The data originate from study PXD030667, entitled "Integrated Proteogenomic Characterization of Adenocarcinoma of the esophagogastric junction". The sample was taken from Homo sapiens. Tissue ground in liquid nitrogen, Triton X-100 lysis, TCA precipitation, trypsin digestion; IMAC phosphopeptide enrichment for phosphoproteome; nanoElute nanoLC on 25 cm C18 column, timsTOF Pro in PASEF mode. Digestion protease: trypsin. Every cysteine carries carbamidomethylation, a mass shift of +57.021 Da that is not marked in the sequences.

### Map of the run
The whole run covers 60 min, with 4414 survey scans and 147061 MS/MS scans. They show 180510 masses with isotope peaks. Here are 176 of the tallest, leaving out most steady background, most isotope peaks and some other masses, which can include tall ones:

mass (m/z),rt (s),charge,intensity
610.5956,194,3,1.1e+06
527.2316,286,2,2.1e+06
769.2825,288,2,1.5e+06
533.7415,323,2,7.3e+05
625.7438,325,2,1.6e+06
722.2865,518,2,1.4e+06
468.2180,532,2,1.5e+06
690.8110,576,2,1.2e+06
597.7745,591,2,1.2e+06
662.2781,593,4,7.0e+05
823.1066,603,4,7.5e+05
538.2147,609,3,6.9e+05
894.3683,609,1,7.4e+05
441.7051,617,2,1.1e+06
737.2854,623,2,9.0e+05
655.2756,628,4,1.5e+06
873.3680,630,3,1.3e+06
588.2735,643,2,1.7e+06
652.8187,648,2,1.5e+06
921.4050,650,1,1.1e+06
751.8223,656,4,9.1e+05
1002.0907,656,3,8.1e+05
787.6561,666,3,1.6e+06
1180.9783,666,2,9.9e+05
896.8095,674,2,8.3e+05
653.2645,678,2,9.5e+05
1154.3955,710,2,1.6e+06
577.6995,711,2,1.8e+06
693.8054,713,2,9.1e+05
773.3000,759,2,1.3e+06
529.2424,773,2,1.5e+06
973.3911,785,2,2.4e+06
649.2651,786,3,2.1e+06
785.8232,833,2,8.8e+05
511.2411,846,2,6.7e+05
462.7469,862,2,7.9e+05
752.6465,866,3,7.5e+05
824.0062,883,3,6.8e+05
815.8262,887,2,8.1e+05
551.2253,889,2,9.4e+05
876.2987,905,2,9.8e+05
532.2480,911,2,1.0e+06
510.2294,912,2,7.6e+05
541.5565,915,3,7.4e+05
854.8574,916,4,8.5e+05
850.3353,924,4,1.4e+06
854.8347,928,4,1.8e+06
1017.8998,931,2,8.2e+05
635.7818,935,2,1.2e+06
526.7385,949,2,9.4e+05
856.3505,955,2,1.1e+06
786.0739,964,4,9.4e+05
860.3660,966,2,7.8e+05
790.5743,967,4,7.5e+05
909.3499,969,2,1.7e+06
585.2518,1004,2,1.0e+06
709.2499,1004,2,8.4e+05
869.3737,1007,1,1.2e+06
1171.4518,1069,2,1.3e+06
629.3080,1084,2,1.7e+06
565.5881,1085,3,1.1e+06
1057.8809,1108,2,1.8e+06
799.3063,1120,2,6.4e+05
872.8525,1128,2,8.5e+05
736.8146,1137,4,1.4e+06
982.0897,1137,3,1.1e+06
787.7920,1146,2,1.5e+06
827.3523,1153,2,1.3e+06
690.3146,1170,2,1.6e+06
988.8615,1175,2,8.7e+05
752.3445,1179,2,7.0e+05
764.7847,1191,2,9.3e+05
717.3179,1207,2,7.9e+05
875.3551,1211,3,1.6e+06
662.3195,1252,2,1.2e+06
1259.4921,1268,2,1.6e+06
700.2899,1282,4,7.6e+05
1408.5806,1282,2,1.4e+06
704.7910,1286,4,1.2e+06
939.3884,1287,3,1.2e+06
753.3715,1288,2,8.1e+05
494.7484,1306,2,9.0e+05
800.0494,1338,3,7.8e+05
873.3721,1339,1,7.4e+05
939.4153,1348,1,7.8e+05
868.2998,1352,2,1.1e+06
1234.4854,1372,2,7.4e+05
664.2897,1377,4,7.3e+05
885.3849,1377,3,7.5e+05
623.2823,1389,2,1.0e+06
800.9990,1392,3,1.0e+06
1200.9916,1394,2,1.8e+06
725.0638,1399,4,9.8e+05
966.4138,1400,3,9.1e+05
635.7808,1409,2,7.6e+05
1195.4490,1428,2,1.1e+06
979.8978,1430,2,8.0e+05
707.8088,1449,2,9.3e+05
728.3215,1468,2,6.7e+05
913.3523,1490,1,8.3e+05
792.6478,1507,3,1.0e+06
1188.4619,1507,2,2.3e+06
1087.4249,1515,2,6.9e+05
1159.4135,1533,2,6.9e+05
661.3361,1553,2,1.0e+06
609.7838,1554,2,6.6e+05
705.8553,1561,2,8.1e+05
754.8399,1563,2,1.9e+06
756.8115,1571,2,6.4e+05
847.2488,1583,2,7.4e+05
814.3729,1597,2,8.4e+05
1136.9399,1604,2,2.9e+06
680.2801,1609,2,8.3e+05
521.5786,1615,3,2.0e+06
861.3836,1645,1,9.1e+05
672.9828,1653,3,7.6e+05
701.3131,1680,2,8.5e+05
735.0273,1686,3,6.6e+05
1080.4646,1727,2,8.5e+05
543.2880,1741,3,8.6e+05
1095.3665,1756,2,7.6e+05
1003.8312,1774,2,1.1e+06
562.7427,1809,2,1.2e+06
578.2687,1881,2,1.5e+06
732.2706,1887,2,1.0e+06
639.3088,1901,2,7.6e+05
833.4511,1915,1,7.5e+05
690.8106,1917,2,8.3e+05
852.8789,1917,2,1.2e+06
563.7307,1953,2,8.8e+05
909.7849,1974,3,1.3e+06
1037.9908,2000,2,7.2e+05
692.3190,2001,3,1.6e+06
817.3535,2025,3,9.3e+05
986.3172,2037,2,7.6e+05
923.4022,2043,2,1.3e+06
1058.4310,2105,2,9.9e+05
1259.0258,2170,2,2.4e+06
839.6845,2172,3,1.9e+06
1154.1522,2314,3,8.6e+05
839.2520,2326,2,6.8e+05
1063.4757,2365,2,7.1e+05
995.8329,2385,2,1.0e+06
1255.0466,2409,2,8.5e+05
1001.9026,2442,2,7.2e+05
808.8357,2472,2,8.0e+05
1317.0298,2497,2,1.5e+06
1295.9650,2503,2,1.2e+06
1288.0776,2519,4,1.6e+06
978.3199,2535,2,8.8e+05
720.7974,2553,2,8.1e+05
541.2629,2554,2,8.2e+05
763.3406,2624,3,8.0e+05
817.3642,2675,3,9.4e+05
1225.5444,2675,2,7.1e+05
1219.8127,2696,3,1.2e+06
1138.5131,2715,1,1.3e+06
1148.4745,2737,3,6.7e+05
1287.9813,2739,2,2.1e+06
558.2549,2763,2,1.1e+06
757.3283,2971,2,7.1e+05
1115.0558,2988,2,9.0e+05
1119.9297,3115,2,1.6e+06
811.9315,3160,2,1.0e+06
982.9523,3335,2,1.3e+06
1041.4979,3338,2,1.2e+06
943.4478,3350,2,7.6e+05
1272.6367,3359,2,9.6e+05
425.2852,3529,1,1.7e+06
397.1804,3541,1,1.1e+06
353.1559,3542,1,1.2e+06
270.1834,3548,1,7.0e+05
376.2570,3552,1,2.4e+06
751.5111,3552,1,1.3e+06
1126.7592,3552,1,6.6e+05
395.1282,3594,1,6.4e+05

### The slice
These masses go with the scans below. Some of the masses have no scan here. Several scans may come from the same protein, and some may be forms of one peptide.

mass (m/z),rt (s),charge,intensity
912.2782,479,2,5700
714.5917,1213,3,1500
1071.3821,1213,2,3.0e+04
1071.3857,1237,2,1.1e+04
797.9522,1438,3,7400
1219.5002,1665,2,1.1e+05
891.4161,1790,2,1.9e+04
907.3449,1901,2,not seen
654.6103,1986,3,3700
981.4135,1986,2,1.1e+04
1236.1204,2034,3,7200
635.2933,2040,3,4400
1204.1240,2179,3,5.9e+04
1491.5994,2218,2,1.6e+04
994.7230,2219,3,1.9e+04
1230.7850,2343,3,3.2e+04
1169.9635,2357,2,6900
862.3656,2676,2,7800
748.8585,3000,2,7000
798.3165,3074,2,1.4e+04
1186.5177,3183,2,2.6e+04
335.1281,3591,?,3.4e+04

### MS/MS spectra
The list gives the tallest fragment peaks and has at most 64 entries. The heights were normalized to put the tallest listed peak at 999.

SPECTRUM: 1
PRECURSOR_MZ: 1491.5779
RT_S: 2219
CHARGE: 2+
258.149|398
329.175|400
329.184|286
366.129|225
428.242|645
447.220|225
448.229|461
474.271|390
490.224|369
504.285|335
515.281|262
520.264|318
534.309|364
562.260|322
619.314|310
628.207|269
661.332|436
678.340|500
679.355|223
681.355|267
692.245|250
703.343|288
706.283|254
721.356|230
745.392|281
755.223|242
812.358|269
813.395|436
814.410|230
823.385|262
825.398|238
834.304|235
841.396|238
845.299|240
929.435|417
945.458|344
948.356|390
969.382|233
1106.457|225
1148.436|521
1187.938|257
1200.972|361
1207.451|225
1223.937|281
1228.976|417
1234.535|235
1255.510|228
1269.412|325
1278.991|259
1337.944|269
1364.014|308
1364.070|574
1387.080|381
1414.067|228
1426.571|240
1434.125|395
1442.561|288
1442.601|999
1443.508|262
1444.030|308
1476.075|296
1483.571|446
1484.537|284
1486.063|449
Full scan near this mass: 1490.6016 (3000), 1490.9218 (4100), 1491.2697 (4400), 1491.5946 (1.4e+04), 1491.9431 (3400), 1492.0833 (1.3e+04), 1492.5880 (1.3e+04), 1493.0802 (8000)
What each peak is: 474.271 (y4+), 813.395 (y7+ +DSH), 258.149 (b3+ +SAV), 329.184 (b4+ +A), 428.242 (b5+ +V), 678.340 (b7+ +YS), 841.396 (b8+ +Y), 1207.451 (y10-NH3+), 1255.510 (y11-H3PO4+), 1187.938 (y20-NH3++), 1228.976 (y21-H3PO4++), 823.385 (b8-H2O+), 1442.601 (precursor-H3PO4++)
Top candidate: SAVAVYSYSCEGPEEES(ph)EDDSHLEGR (prob. 0.80); else SAVAVYSYSCEGPEEESEDDS(ph)HLEGR (prob. 0.05)
These differ only in where the modification sits.
Protein: Alpha-ketoglutarate-dependent dioxygenase FTO (FTO, Q9C0B1)

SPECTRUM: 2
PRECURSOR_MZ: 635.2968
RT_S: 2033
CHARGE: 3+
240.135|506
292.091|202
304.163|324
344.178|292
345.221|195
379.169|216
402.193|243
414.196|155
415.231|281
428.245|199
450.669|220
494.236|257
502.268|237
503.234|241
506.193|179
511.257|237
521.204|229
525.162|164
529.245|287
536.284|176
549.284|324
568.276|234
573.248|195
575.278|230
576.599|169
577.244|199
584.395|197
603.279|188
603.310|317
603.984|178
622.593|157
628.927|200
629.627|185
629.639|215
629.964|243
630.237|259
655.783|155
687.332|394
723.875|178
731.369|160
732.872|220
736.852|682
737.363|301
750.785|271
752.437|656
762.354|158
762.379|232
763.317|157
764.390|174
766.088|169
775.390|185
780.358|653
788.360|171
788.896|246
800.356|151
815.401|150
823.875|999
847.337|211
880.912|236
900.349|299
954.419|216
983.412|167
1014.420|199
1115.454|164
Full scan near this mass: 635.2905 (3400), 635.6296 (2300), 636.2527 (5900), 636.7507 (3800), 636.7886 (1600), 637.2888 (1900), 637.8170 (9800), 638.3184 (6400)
What each peak is: 345.221 (y3+ +GLR), 752.437 (y7+), 736.852 (y13++), 780.358 (y14++ +S), 823.875 (y15++ +S), 731.369 (y14-H3PO4++), 240.135 (b3-H2O+), 414.196 (b5-H2O+), 629.627 (precursor-NH3+++), 629.964 (precursor-NH3+++ 13C)
Top candidate: GSISSTSEVHS(ph)PPNVGLR (prob. 0.85)
Protein: PH-interacting protein (PHIP, Q8WWQ0)

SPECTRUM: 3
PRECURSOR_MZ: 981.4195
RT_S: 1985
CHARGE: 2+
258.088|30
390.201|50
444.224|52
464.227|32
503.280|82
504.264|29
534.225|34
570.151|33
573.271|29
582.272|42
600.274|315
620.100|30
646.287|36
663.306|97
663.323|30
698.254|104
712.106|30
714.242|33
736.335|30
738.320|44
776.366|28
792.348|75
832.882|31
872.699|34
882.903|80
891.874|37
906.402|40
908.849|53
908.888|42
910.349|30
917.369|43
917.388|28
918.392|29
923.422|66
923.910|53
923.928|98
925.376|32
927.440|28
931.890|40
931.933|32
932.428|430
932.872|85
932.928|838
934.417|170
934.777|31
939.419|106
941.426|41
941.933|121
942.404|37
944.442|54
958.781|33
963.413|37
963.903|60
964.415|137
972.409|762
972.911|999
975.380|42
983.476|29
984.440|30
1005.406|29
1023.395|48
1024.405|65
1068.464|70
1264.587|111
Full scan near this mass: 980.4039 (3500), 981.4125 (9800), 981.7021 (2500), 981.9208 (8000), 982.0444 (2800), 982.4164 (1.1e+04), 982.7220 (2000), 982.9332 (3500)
What each peak is: 390.201 (y3+ +NEK), 503.280 (y4+ +I), 663.306 (y5+ +C), 792.348 (y6+ +E), 939.419 (y7+ +F), 1068.464 (y8+ +E), 1264.587 (y10+ +PV), 444.224 (b4+), 698.254 (b6+ +SS(ph)), 1023.395 (b9+ +PVE), 646.287 (y5-NH3+), 600.274 (b6-H3PO4+), 1005.406 (b9-H2O+), 932.428 (precursor-H3PO4++), 972.409 (precursor-H2O++), 972.911 (precursor-NH3++), 932.928 (precursor-H3PO4++ 13C)
Top candidate: EASRSS(ph)PVEFECINEK (prob. 0.70); else EASRS(ph)SPVEFECINEK (prob. 0.20); else EAS(ph)RSSPVEFECINEK (prob. 0.05)
These differ only in where the modification sits.
Protein: Copine-3 (CPNE3, O75131)

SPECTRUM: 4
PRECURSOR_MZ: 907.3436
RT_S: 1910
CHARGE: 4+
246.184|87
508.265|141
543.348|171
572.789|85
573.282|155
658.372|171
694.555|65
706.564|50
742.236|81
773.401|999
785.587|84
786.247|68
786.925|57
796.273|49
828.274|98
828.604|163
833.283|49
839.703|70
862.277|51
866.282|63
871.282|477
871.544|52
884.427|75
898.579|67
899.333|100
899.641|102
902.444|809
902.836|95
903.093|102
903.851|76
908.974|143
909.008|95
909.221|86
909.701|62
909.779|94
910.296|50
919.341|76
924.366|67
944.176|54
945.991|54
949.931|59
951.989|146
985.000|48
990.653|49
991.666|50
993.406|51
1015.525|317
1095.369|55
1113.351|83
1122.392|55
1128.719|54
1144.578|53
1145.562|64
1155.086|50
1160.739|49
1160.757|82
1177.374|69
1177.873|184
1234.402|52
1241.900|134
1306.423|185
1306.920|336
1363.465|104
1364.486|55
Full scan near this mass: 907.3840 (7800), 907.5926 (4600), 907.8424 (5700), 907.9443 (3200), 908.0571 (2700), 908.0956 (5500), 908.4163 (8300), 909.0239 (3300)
What each peak is: 246.184 (y2+ +VK), 543.348 (y5+ +PTV), 658.372 (y6+ +D), 773.401 (y7+ +D), 902.444 (y8+ +E), 1015.525 (y9+ +L), 508.265 (y9++), 1144.578 (y10+ +E), 572.789 (y10++), 742.236 (b18+++), 1177.374 (b19++ +E), 1241.900 (b20++ +E), 828.274 (b20+++), 1306.423 (b21++ +E), 871.282 (b21+++), 908.974 (b22+++ +L), 951.989 (b23+++ +E), 1160.757 (b29+++), 884.427 (y8-H2O+), 902.836 (precursor-H2O++++), 903.093 (precursor-NH3++++), 828.604 (b20+++ 13C), 1177.873 (b19++ 13C), 1306.920 (b21++ 13C)
Top candidate: VDEEDSDEESHHDEM(ox)S(ph)EQEEELEDDPTVVK (prob. 0.35); else VDEEDS(ph)DEESHHDEM(ox)SEQEEELEDDPTVVK (prob. 0.30); else VDEEDSDEES(ph)HHDEM(ox)SEQEEELEDDPTVVK (prob. 0.25)
These differ only in where the modification sits.
Protein: Mitochondrial transcription rescue factor 1 (MTRES1, Q9P0P8)

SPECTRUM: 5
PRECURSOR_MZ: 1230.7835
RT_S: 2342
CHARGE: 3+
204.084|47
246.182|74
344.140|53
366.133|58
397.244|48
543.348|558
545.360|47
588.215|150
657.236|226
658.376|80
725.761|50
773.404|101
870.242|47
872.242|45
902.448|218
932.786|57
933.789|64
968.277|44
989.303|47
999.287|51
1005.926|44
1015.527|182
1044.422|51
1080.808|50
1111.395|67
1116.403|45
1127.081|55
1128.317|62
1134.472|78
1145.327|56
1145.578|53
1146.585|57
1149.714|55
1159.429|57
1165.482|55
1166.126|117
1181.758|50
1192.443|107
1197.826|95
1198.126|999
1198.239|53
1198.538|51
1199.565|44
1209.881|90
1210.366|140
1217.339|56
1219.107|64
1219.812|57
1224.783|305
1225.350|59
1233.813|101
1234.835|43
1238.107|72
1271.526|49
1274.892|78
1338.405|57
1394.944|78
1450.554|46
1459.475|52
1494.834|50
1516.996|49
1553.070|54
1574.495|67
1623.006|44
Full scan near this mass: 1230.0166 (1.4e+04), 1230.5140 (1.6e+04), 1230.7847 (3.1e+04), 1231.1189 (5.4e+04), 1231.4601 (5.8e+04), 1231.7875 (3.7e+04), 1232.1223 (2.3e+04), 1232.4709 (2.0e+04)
What each peak is: 246.182 (y2+ +VK), 543.348 (y5+ +PTV), 658.376 (y6+ +D), 773.404 (y7+ +D), 902.448 (y8+ +E), 1015.527 (y9+ +L), 1116.403 (y27+++), 344.140 (b3+ +VDE), 588.215 (b5+ +ED), 870.242 (b7+ +S(ph)D), 999.287 (b8+ +E), 1128.317 (b9+ +E), 932.786 (b15++), 1080.808 (b17++ +S(ph)E), 1338.405 (b21++), 1394.944 (b22++ +L), 1459.475 (b23++ +E), 1516.996 (b24++ +D), 1574.495 (b25++ +D), 1623.006 (b26++ +P), 657.236 (b6-H3PO4+), 1198.126 (precursor-H3PO4+++), 1224.783 (precursor-H2O+++), 397.244 (int PTVV)
Top candidate: VDEEDS(ph)DEESHHDEMS(ph)EQEEELEDDPTVVK (prob. 0.55); else VDEEDS(ph)DEES(ph)HHDEMSEQEEELEDDPTVVK (prob. 0.30); else VDEEDSDEES(ph)HHDEMS(ph)EQEEELEDDPTVVK (prob. 0.15)
These differ only in where the modification sits.
Protein: Mitochondrial transcription rescue factor 1 (MTRES1, Q9P0P8)

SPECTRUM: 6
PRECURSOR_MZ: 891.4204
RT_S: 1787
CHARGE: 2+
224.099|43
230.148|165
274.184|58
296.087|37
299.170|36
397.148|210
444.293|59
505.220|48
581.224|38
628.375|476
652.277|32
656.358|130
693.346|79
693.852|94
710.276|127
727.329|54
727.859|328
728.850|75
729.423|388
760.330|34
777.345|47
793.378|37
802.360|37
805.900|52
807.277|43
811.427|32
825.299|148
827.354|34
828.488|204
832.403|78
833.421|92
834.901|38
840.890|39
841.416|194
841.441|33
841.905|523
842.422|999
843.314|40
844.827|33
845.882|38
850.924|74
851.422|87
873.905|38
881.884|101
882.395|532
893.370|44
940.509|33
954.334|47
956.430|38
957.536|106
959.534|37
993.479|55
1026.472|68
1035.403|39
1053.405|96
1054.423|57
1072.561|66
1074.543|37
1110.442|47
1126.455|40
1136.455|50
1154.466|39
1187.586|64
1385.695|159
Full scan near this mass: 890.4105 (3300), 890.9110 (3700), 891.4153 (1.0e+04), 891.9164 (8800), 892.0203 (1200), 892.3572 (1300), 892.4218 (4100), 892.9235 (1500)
What each peak is: 274.184 (y2+ +VR), 444.293 (y4+ +AV), 628.375 (y6+ +PS), 729.423 (y7+ +T), 828.488 (y8+ +V), 957.536 (y9+ +E), 1072.561 (y10+ +D), 1187.586 (y11+ +D), 1385.695 (y13+ +PT), 693.346 (y13++), 840.890 (y15++ +KS(ph)), 230.148 (b2+ +TK), 397.148 (b3+ +S(ph)), 710.276 (b6+ +PTD), 825.299 (b7+ +D), 954.334 (b8+ +E), 1053.405 (b9+ +V), 1154.466 (b10+ +T), 940.509 (y9-NH3+), 727.859 (y14-H3PO4++), 299.170 (b3-H3PO4+), 727.329 (b7-H3PO4+), 807.277 (b7-H2O+), 1035.403 (b9-H2O+), 1136.455 (b10-H2O+), 1126.455 (a10+), 842.422 (precursor-H3PO4++), 693.852 (y13++ 13C)
Top candidate: TKS(ph)PTDDEVTPSAVVR (prob. 0.99)
Protein: Pleckstrin homology domain-containing family A member 6 (PLEKHA6, Q9Y2H5)

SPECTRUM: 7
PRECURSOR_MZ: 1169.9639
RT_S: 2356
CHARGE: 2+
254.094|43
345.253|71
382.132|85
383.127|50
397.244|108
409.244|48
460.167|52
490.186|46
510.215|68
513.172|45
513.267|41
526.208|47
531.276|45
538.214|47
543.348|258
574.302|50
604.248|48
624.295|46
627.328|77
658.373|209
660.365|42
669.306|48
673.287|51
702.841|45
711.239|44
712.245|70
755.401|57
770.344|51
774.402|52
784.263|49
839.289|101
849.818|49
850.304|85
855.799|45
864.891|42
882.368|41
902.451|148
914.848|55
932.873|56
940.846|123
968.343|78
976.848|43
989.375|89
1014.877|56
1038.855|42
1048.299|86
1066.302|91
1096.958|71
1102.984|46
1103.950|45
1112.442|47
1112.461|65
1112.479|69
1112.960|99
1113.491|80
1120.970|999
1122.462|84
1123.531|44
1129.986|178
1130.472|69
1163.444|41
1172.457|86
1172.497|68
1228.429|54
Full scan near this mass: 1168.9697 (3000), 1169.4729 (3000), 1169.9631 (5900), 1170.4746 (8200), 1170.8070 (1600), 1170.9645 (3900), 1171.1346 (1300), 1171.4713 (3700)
What each peak is: 345.253 (y3+ +VVK), 543.348 (y5+ +PT), 658.373 (y6+ +D), 902.451 (y8+ +ED), 382.132 (b3+ +HDE), 513.172 (b4+ +M), 1066.302 (b8+), 755.401 (y7-H2O+), 864.891 (y15-H3PO4++), 711.239 (b6-H3PO4+), 839.289 (b7-H3PO4+), 968.343 (b8-H3PO4+), 1048.299 (b8-H2O+), 849.818 (b14-H3PO4++), 1038.855 (b17-NH3++), 1120.970 (precursor-H3PO4++), 397.244 (int PTVV)
Top candidate: HDEMS(ph)EQEEELEDDPTVVK (prob. 0.99)
Protein: Mitochondrial transcription rescue factor 1 (MTRES1, Q9P0P8)

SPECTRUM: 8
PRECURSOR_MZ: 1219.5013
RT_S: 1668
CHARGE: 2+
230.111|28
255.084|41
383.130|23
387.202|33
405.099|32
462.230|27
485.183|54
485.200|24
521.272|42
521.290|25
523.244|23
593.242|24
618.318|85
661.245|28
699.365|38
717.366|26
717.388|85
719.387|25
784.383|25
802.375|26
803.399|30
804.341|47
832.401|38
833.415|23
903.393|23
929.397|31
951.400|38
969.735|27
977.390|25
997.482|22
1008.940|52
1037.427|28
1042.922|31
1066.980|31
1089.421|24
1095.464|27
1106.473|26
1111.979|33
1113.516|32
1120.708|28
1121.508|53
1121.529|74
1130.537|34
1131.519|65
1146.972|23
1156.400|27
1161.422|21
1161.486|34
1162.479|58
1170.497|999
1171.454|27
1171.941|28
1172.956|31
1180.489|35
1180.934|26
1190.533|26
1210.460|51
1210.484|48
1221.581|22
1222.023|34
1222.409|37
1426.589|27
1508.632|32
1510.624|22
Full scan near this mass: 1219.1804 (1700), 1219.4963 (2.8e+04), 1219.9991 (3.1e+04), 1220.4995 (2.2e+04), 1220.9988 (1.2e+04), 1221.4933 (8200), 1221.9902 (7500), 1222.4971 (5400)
What each peak is: 521.272 (y5+), 618.318 (y6+ +P), 717.388 (y7+ +V), 832.401 (y8+ +D), 699.365 (y7-H2O+), 1106.473 (y20-H3PO4++), 1508.632 (b13-H3PO4+), 1170.497 (precursor-H3PO4++), 1210.484 (precursor-H2O++)
Top candidate: KVLS(ph)DS(ph)EDEEKDADVPGTSTR (prob. 0.90)
Protein: PH-interacting protein (PHIP, Q8WWQ0)

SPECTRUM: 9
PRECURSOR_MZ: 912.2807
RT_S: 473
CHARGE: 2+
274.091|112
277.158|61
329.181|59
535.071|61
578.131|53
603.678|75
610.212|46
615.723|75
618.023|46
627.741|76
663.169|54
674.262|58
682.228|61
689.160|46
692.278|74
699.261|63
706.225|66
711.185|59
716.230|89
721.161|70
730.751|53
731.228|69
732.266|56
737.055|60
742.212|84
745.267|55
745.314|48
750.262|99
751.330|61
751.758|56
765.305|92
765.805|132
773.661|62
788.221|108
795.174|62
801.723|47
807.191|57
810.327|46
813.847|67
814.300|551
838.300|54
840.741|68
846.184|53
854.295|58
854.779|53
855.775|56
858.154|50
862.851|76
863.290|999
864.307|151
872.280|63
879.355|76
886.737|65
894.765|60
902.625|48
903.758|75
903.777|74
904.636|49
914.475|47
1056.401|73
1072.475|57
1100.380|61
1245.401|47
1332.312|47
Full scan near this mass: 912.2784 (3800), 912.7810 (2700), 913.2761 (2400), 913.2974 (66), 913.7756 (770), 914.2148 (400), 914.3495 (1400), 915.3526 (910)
What each peak is: 879.355 (y7+), 329.181 (b3+ +KAE), 663.169 (b5+ +S(ph)S(ph)), 1332.312 (b10+), 863.290 (precursor-H3PO4++), 903.758 (precursor-NH3++)
Top candidate: KAES(ph)S(ph)S(ph)DEEEESEK (prob. 0.30)
Protein: PH-interacting protein (PHIP, Q8WWQ0), if the peptide is right

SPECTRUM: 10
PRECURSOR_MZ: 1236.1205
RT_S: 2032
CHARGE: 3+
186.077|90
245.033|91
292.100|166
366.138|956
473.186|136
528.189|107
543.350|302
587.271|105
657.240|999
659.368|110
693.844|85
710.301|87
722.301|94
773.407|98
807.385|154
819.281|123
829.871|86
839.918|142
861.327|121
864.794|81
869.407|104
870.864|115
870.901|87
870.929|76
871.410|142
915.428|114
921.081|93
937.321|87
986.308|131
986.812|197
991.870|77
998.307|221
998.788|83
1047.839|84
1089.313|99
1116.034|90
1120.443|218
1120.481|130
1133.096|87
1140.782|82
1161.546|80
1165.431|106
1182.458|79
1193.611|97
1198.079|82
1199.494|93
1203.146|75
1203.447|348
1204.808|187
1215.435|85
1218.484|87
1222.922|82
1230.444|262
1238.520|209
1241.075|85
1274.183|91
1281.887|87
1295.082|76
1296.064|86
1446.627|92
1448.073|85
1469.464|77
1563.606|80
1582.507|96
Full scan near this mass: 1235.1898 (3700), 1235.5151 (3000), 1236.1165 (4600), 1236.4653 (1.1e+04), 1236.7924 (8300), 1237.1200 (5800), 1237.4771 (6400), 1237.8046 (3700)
What each peak is: 543.350 (y5+), 773.407 (y7+ +DD), 473.186 (b4+), 1281.887 (b20++), 1582.507 (b25++), 657.240 (b6-H2O+), 1203.447 (precursor-H3PO4+++), 1230.444 (precursor-NH3+++)
Top candidate: VDEEDSDEES(ph)HHDEM(ox)S(ph)EQEEELEDDPTVVK (prob. 0.20); else VDEEDS(ph)DEESHHDEM(ox)S(ph)EQEEELEDDPTVVK (prob. 0.20); else VDEEDS(ph)DEES(ph)HHDEM(ox)SEQEEELEDDPTVVK (prob. 0.15)
These differ only in where the modification sits.
Protein: Mitochondrial transcription rescue factor 1 (MTRES1, Q9P0P8), if the peptide is right

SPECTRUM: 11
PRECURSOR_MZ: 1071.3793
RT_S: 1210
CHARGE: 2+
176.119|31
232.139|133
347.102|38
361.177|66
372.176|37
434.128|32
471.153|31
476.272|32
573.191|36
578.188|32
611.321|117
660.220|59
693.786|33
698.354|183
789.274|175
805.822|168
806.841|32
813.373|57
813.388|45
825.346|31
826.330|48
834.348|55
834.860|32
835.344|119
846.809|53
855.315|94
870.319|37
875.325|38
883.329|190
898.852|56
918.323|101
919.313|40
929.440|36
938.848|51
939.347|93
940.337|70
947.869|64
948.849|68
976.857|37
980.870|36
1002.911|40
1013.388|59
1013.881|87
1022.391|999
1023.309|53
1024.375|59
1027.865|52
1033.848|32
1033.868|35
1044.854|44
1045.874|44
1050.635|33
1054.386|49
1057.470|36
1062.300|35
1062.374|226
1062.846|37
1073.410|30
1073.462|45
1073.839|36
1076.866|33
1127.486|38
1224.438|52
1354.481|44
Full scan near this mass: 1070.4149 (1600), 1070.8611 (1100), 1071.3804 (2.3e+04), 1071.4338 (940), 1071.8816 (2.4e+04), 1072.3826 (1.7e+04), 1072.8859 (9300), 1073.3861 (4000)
What each peak is: 232.139 (y2+ +GR), 361.177 (y3+ +E), 611.321 (y5+ +HL), 698.354 (y6+ +S), 813.388 (y7+ +D), 1057.470 (y9+ +ED), 1224.438 (y10+ +S(ph)), 883.329 (y15++), 947.869 (y16++ +E), 1027.865 (y17++ +C), 434.128 (b4+), 660.220 (b6+ +PE), 789.274 (b7+ +E), 918.323 (b8+ +E), 805.822 (y14-H3PO4++), 834.348 (y15-H3PO4++), 898.852 (y16-H3PO4++), 938.848 (y16-H2O++), 939.347 (y16-NH3++), 1022.391 (precursor-H3PO4++), 1062.374 (precursor-H2O++), 347.102 (int CEG)
Top candidate: SCEGPEEES(ph)EDDSHLEGR (prob. 0.99)
Protein: Alpha-ketoglutarate-dependent dioxygenase FTO (FTO, Q9C0B1)

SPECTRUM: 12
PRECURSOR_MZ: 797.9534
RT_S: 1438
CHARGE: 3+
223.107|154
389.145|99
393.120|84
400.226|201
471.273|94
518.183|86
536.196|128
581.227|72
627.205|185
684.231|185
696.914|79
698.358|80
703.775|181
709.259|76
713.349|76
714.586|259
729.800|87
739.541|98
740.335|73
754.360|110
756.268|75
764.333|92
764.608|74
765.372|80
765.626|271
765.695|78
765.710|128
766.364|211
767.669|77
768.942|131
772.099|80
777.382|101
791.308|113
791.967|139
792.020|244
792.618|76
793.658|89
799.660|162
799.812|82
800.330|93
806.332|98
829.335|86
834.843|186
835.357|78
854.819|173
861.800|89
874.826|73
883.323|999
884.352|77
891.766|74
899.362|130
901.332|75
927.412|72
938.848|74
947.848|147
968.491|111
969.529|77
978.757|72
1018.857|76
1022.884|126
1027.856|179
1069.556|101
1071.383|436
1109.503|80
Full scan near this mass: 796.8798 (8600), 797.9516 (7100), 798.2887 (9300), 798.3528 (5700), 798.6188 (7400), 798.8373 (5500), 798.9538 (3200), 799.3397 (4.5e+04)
Compared with scan 11, this peptide measures about 250.09 Da heavier. The peaks in common include that scan's y6+, y15++, y16++ and y17++. Shifted by that mass: that scan's b4+ to 684.231 (b6+ here).
What each peak is: 698.358 (y6+), 854.819 (y14++), 883.323 (y15++ +G), 947.848 (y16++ +E), 1027.856 (y17++ +C), 1071.383 (y18++ +S), 714.586 (y18+++), 768.942 (y19+++ +Y), 627.205 (b5+), 684.231 (b6+ +G), 874.826 (y15-NH3++), 938.848 (y16-H2O++), 1018.857 (y17-H2O++), 223.107 (a2+)
Top candidate: SYSCEGPEEES(ph)EDDSHLEGR (prob. 0.80); else SYSCEGPEEESEDDS(ph)HLEGR (prob. 0.10)
These differ only in where the modification sits.
Protein: Alpha-ketoglutarate-dependent dioxygenase FTO (FTO, Q9C0B1)

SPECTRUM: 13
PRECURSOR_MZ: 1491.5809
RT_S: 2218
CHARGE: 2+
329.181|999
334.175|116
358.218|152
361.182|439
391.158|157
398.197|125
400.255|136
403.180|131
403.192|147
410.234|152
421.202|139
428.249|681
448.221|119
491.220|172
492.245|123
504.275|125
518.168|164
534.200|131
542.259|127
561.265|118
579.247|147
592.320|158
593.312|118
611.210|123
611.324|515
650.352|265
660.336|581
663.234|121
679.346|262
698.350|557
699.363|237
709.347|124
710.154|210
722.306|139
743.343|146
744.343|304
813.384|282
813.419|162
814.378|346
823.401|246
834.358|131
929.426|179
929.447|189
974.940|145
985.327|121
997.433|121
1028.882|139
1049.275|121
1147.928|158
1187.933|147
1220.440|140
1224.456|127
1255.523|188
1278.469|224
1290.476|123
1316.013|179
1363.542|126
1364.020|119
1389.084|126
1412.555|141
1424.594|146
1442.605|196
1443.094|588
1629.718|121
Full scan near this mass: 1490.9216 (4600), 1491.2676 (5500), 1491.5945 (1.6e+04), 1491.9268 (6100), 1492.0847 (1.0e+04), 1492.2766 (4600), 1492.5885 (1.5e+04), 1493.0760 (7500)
Compared with scan 11, this peptide measures about 840.40 Da heavier. Recurring here: that scan's y3+, y5+, y6+, y7+ and y10+.
What each peak is: 361.182 (y3+ +EGR), 611.324 (y5+ +HL), 698.350 (y6+ +S), 813.384 (y7+ +D), 1224.456 (y10+ +S(ph)ED), 1412.555 (y24++), 329.181 (b4+), 428.249 (b5+ +V), 593.312 (y5-H2O+), 1255.523 (y11-H3PO4+), 660.336 (b7-H2O+), 823.401 (b8-H2O+), 400.255 (a5+), 1442.605 (precursor-H3PO4++), 334.175 (int AVY), 1443.094 (precursor-H3PO4++ 13C)
Top candidate: SAVAVYSYSCEGPEEES(ph)EDDSHLEGR (prob. 0.90)
Protein: Alpha-ketoglutarate-dependent dioxygenase FTO (FTO, Q9C0B1)

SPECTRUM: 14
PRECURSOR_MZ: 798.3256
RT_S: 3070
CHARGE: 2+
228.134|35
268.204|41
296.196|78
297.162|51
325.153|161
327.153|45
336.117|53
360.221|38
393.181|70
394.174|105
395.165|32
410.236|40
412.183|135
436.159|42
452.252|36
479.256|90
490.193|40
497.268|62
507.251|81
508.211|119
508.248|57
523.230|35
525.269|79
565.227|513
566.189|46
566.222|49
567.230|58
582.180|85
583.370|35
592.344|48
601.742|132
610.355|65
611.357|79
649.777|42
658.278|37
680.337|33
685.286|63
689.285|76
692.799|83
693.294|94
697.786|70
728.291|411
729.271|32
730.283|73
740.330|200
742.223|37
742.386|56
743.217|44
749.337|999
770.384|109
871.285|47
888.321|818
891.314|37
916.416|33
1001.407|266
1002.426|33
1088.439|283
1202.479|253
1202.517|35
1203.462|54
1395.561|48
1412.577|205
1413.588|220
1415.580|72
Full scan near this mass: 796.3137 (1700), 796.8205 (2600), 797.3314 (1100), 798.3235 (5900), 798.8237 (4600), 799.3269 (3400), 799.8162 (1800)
What each peak is: 393.181 (y3+ +MDK), 565.227 (y5+ +GD), 728.291 (y6+ +Y), 888.321 (y7+ +C), 1001.407 (y8+ +L), 1202.479 (y10+ +NS), 601.742 (y10++), 658.278 (y11++ +L), 394.174 (b3+ +IS(ph)L), 508.211 (b4+ +N), 1088.439 (b9+), 1203.462 (b10+ +D), 490.193 (y4-H2O+), 871.285 (y7-NH3+), 436.159 (y7-NH3++), 649.777 (y11-NH3++), 692.799 (y12-H3PO4++), 296.196 (b3-H3PO4+), 410.236 (b4-H3PO4+), 497.268 (b5-H3PO4+), 610.355 (b6-H3PO4+), 770.384 (b7-H3PO4+), 749.337 (precursor-H3PO4++), 228.134 (int LN), 336.117 (int YGD), 693.294 (y12-H3PO4++ 13C)
Top candidate: IS(ph)LNSLCYGDMDK (prob. 0.99)
Protein: Copine-3 (CPNE3, O75131)

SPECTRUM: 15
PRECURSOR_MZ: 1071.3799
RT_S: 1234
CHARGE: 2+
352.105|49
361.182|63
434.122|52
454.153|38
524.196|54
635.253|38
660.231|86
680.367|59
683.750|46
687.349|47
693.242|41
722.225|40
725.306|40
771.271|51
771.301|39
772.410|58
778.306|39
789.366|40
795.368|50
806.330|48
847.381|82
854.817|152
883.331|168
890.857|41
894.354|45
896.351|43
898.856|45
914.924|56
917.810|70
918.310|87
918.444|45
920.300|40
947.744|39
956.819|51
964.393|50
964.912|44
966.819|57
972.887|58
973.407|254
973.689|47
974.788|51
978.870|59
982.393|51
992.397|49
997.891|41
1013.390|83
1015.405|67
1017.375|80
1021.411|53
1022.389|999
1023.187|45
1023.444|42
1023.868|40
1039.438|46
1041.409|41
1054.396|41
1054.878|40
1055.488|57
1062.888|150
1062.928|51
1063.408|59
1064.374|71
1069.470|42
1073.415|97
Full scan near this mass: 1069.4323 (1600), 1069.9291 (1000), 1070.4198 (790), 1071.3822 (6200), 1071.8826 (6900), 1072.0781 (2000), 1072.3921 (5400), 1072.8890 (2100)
The same precursor as scan 11 and at about the same time. A modification may sit on another residue here, which would move the fragments between the two sites. The peaks in common include scan 11's b6+, b8+, y3+ and y15++.
What each peak is: 361.182 (y3+ +EGR), 854.817 (y14++), 883.331 (y15++ +G), 660.231 (b6+), 918.310 (b8+ +EE), 795.368 (y7-H3PO4+), 1039.438 (y9-H3PO4+), 898.856 (y16-H3PO4++), 978.870 (y17-H3PO4++), 771.271 (b7-H2O+), 1022.389 (precursor-H3PO4++)
Top candidate: SCEGPEEESEDDS(ph)HLEGR (prob. 0.95)
Protein: Alpha-ketoglutarate-dependent dioxygenase FTO (FTO, Q9C0B1)

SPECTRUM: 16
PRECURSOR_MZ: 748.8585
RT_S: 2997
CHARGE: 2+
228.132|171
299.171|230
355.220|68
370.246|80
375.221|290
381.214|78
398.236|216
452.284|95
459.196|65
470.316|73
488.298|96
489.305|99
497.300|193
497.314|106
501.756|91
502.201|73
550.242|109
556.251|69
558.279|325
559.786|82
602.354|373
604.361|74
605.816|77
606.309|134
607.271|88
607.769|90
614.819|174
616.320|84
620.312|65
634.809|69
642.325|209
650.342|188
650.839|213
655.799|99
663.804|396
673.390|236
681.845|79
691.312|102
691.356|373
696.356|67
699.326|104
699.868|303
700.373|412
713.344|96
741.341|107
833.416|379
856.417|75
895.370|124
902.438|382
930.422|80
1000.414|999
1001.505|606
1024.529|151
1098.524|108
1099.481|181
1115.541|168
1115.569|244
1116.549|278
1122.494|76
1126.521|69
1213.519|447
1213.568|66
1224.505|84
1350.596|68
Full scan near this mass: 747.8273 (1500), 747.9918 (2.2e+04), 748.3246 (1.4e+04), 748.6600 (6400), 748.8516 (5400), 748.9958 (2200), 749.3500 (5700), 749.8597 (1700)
What each peak is: 375.221 (y3+ +LDK), 488.298 (y4+ +L), 602.354 (y5+ +N), 673.390 (y6+ +A), 833.416 (y7+ +C), 1000.414 (y8+ +S(ph)), 1099.481 (y9+ +V), 550.242 (y9++), 1213.519 (y10+ +N), 607.271 (y10++), 663.804 (y11++ +L), 699.326 (y12++ +A), 398.236 (b4+), 497.314 (b5+ +V), 895.370 (b8+ +S(ph)CA), 1122.494 (b10+ +NL), 1350.596 (b12+ +LD), 902.438 (y8-H3PO4+), 1001.505 (y9-H3PO4+), 1115.541 (y10-H3PO4+), 558.279 (y10-H3PO4++), 614.819 (y11-H3PO4++), 650.342 (y12-H3PO4++), 381.214 (b4-NH3+), 1024.529 (b10-H3PO4+), 370.246 (a4+), 699.868 (precursor-H3PO4++), 228.132 (int LN), 299.171 (int ALN), 459.196 (int CANL), 607.769 (y10++ 13C), 650.839 (y12-H3PO4++ 13C), 700.373 (precursor-H3PO4++ 13C)
Top candidate: VALNVS(ph)CANLLDK (prob. 0.99)
Protein: Copine-3 (CPNE3, O75131)

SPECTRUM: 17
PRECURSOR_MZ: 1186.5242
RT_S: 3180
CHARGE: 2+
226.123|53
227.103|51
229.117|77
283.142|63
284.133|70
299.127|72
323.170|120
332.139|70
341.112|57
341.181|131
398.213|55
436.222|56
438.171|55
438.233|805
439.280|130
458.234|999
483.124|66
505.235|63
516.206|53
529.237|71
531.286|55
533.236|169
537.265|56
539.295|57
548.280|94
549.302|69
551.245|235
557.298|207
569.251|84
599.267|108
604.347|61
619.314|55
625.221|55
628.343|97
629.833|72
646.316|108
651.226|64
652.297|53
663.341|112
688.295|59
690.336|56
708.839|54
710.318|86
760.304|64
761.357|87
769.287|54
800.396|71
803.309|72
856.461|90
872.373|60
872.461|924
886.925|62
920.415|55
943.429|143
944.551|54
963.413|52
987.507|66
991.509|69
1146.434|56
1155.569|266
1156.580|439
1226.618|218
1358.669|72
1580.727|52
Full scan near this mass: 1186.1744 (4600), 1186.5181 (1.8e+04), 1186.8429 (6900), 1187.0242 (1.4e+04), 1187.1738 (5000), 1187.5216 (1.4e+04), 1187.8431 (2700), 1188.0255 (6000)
What each peak is: 458.234 (y4+), 557.298 (y5+ +V), 628.343 (y6+ +A), 872.461 (y8+ +PF), 1155.569 (y11+ +PAD), 1226.618 (y12+ +A), 551.245 (b5+), 1146.434 (b10+), 539.295 (y5-H2O+), 533.236 (b5-H2O+), 646.316 (b6-H2O+), 761.357 (b7-H2O+), 227.103 (int PE), 229.117 (int ID)
Top candidate: SAYQTIDS(ph)AEAPADPFAVPEGR (prob. 0.85)
Protein: Type-1 angiotensin II receptor-associated protein (AGTRAP, Q6RW13)

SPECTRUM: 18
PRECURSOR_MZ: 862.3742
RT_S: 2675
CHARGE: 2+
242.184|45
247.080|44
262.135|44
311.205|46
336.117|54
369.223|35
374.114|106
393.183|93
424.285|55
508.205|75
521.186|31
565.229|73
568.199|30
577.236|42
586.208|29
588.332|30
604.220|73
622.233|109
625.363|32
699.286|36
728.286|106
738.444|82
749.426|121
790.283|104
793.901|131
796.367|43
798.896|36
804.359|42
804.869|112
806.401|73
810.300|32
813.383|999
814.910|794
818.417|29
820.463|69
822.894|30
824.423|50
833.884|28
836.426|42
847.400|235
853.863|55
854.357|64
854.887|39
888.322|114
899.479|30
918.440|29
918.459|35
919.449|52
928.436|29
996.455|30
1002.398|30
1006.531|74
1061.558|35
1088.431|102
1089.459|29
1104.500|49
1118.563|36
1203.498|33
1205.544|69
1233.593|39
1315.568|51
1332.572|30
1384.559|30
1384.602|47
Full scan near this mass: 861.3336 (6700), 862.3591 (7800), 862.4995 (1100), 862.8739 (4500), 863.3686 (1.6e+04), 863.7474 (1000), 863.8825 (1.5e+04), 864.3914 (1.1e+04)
Compared with scan 14, the neutral mass is about 128.10 Da heavier. Recurring here: that scan's y3+, y5+, y6+ and y7+.
What each peak is: 262.135 (y2+ +DK), 393.183 (y3+ +M), 508.205 (y4+ +D), 565.229 (y5+ +G), 728.286 (y6+ +Y), 888.322 (y7+ +C), 1088.431 (y9+ +SL), 1315.568 (y11+ +LN), 242.184 (b2+ +KI), 836.426 (b7+), 996.455 (b8+ +C), 1384.602 (y12-H3PO4+), 311.205 (b3-H3PO4+), 424.285 (b4-H3PO4+), 625.363 (b6-H3PO4+), 738.444 (b7-H3PO4+), 818.417 (b7-H2O+), 1061.558 (b9-H3PO4+), 1118.563 (b10-H3PO4+), 1233.593 (b11-H3PO4+), 813.383 (precursor-H3PO4++), 853.863 (precursor-NH3++), 336.117 (int YGD)
Top candidate: KIS(ph)LNSLCYGDMDK (prob. 0.98)
Protein: Copine-3 (CPNE3, O75131)

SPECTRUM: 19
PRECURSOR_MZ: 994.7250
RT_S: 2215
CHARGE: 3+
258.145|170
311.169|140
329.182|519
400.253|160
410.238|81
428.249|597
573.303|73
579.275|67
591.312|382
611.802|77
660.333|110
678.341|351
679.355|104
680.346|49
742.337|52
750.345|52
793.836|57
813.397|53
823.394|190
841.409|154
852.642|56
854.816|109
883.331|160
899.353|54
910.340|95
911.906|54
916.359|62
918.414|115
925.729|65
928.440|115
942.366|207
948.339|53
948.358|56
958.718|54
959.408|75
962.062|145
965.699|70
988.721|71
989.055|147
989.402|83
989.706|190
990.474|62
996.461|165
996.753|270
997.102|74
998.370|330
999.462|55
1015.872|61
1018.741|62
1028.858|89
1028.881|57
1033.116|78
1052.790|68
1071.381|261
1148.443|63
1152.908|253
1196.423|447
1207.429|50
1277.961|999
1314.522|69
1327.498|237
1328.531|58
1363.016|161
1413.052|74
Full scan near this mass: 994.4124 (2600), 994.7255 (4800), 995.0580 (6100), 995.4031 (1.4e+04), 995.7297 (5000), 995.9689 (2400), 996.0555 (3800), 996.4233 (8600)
What each peak is: 854.816 (y14++), 883.331 (y15++ +G), 1071.381 (y18++ +SCE), 1152.908 (y19++ +Y), 1196.423 (y20++ +S), 1277.961 (y21++ +Y), 1327.498 (y22++ +V), 1363.016 (y23++ +A), 258.145 (b3+ +SAV), 329.182 (b4+ +A), 428.249 (b5+ +V), 591.312 (b6+ +Y), 678.341 (b7+ +S), 841.409 (b8+ +Y), 928.440 (b9+ +S), 680.346 (y6-H3PO4+), 1207.429 (y10-NH3+), 311.169 (b4-H2O+), 410.238 (b5-H2O+), 573.303 (b6-H2O+), 660.333 (b7-H2O+), 823.394 (b8-H2O+), 400.253 (a5+), 962.062 (precursor-H3PO4+++), 988.721 (precursor-H2O+++), 989.055 (precursor-NH3+++)
Top candidate: SAVAVYSYSCEGPEEESEDDS(ph)HLEGR (prob. 0.60); else SAVAVYSYSCEGPEEES(ph)EDDSHLEGR (prob. 0.30)
These differ only in where the modification sits.
Protein: Alpha-ketoglutarate-dependent dioxygenase FTO (FTO, Q9C0B1)

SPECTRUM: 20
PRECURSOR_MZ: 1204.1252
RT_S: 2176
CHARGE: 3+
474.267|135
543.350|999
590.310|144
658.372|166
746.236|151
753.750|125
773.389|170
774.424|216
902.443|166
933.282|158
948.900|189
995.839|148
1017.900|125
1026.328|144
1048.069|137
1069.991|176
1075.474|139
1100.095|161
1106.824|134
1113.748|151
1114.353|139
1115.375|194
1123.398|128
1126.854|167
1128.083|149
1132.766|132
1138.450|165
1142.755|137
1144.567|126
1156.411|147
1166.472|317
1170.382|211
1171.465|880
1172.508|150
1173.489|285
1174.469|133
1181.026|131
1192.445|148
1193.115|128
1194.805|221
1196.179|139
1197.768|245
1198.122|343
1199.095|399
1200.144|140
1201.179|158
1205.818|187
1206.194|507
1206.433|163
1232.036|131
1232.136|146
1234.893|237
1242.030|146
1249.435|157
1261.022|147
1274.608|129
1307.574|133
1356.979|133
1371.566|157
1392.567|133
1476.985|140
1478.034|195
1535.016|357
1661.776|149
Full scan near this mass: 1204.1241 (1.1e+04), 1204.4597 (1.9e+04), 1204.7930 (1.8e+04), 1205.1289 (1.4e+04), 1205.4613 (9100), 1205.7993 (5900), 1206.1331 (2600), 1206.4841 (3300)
What each peak is: 543.350 (y5+), 658.372 (y6+ +D), 773.389 (y7+ +D), 902.443 (y8+ +E), 1144.567 (y10+ +EL), 1242.030 (y21++), 1476.985 (b24++), 753.750 (b13-H3PO4++), 1249.435 (b21-H3PO4++), 1171.465 (precursor-H3PO4+++), 1198.122 (precursor-H2O+++)
Top candidate: VDEEDS(ph)DEESHHDEMSEQEEELEDDPTVVK (prob. 0.40); else VDEEDSDEESHHDEMS(ph)EQEEELEDDPTVVK (prob. 0.10); else VDEEDSDEES(ph)HHDEMSEQEEELEDDPTVVK (prob. 0.05)
These differ only in where the modification sits.
Protein: Mitochondrial transcription rescue factor 1 (MTRES1, Q9P0P8), if the peptide is right

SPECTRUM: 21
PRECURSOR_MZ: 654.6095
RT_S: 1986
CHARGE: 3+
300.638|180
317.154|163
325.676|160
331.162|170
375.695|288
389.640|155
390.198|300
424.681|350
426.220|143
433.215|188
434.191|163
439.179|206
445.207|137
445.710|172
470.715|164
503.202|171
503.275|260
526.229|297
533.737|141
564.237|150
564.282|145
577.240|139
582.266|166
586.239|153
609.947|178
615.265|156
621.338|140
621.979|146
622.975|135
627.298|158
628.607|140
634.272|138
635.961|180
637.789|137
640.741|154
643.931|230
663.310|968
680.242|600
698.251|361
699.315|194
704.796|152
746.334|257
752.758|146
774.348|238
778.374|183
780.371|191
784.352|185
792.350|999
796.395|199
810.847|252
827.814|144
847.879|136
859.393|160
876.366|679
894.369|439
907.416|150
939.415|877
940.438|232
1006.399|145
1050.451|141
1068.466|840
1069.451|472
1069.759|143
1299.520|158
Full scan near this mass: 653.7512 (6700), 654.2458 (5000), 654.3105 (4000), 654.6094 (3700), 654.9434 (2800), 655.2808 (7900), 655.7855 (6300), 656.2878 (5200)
What each peak is: 390.198 (y3+ +NEK), 503.275 (y4+ +I), 663.310 (y5+ +C), 792.350 (y6+ +E), 939.415 (y7+ +F), 1068.466 (y8+ +E), 698.251 (b6+), 894.369 (b8+ +PV), 1299.520 (b11+ +EFE), 774.348 (y6-H2O+), 1050.451 (y8-H2O+), 526.229 (y8-NH3++), 680.242 (b6-H2O+), 300.638 (b6-H3PO4++), 389.640 (b7-NH3++), 796.395 (b8-H3PO4+), 876.366 (b8-H2O+), 439.179 (b8-NH3++), 1006.399 (b9-NH3+), 503.202 (b9-H2O++), 577.240 (b10-NH3++), 859.393 (b15-H3PO4++)
Top candidate: EASRSS(ph)PVEFECINEK (prob. 0.60); else EAS(ph)RSSPVEFECINEK (prob. 0.25); else EASRS(ph)SPVEFECINEK (prob. 0.10)
These differ only in where the modification sits.
Protein: Copine-3 (CPNE3, O75131)

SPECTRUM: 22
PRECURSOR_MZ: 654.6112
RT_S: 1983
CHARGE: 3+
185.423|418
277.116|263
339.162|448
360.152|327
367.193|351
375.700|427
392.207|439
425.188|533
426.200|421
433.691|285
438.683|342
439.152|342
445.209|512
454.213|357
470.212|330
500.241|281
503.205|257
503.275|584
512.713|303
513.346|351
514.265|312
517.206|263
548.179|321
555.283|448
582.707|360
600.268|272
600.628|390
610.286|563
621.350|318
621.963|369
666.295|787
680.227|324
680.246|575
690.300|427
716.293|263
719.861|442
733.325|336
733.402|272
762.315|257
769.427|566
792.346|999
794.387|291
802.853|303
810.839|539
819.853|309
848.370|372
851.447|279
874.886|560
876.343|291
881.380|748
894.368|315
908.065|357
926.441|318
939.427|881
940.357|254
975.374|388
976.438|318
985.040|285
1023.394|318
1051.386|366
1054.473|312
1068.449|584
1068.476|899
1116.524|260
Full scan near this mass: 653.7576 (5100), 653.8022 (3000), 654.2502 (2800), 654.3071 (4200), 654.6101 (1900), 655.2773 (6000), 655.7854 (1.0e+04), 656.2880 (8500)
What each peak is: 503.275 (y4+), 792.346 (y6+ +EC), 939.427 (y7+ +F), 470.212 (y7++), 1068.476 (y8+ +E), 716.293 (y11++ +S(ph)PV), 881.380 (y14++ +SRS), 894.368 (b8+), 1023.394 (b9+ +E), 426.200 (b4-H2O+), 600.268 (b6-H3PO4+), 680.246 (b6-H2O+), 876.343 (b8-H2O+), 438.683 (b8-H2O++), 503.205 (b9-H2O++), 621.963 (precursor-H3PO4+++), 517.206 (int ECIN)
Top candidate: EASRSS(ph)PVEFECINEK (prob. 0.70); else EASRS(ph)SPVEFECINEK (prob. 0.10); else EAS(ph)RSSPVEFECINEK (prob. 0.10)
These differ only in where the modification sits.
Protein: Copine-3 (CPNE3, O75131)

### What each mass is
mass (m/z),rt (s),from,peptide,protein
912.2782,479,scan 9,KAES(ph)S(ph)S(ph)DEEEESEK (only a guess),"PHIP, if the peptide is right"
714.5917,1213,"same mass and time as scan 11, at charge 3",SCEGPEEES(ph)EDDSHLEGR,FTO
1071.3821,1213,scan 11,SCEGPEEES(ph)EDDSHLEGR,FTO
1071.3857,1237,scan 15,SCEGPEEESEDDS(ph)HLEGR,FTO
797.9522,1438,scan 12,SYSCEGPEEES(ph)EDDSHLEGR (site uncertain),FTO
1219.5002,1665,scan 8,KVLS(ph)DS(ph)EDEEKDADVPGTSTR,PHIP
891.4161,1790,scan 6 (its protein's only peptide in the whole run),TKS(ph)PTDDEVTPSAVVR,PLEKHA6 (rests on one peptide)
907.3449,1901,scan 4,VDEEDSDEESHHDEM(ox)S(ph)EQEEELEDDPTVVK (site uncertain),MTRES1
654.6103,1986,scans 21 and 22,EASRSS(ph)PVEFECINEK (site uncertain),CPNE3
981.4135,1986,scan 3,EASRSS(ph)PVEFECINEK (site uncertain),CPNE3
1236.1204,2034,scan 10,VDEEDSDEES(ph)HHDEM(ox)S(ph)EQEEELEDDPTVVK (only a guess),"MTRES1, if the peptide is right"
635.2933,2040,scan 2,GSISSTSEVHS(ph)PPNVGLR,PHIP
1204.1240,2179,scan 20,VDEEDS(ph)DEESHHDEMSEQEEELEDDPTVVK (only a guess),"MTRES1, if the peptide is right"
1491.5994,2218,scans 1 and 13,SAVAVYSYSCEGPEEES(ph)EDDSHLEGR,FTO
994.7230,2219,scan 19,SAVAVYSYSCEGPEEESEDDS(ph)HLEGR (site uncertain),FTO
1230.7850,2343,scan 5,VDEEDS(ph)DEESHHDEMS(ph)EQEEELEDDPTVVK (site uncertain),MTRES1
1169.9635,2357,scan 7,HDEMS(ph)EQEEELEDDPTVVK,MTRES1
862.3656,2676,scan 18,KIS(ph)LNSLCYGDMDK,CPNE3
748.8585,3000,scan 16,VALNVS(ph)CANLLDK,CPNE3
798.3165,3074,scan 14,IS(ph)LNSLCYGDMDK,CPNE3
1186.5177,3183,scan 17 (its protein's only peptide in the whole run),SAYQTIDS(ph)AEAPADPFAVPEGR,AGTRAP (rests on one peptide)
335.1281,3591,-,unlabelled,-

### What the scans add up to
- Scans 1, 11, 12, 13, 15 and 19: 3 peptides of Alpha-ketoglutarate-dependent dioxygenase FTO (FTO, Q9C0B1). These scans cover residues 240-265 of its 505 residues.
- Scans 2 and 8: 2 peptides of PH-interacting protein (PHIP, Q8WWQ0). These scans cover residues 673-690 and 1278-1298 of its 1821 residues. Scan 9 may belong here too.
- Scans 3, 14, 16, 18, 21 and 22: 4 peptides of Copine-3 (CPNE3, O75131). These scans cover residues 9-21, 195-208 and 238-253 of its 537 residues.
- Scans 4, 5 and 7: 2 peptides of Mitochondrial transcription rescue factor 1 (MTRES1, Q9P0P8). These scans cover residues 101-130 of its 240 residues. Scans 10 and 20 may belong here too.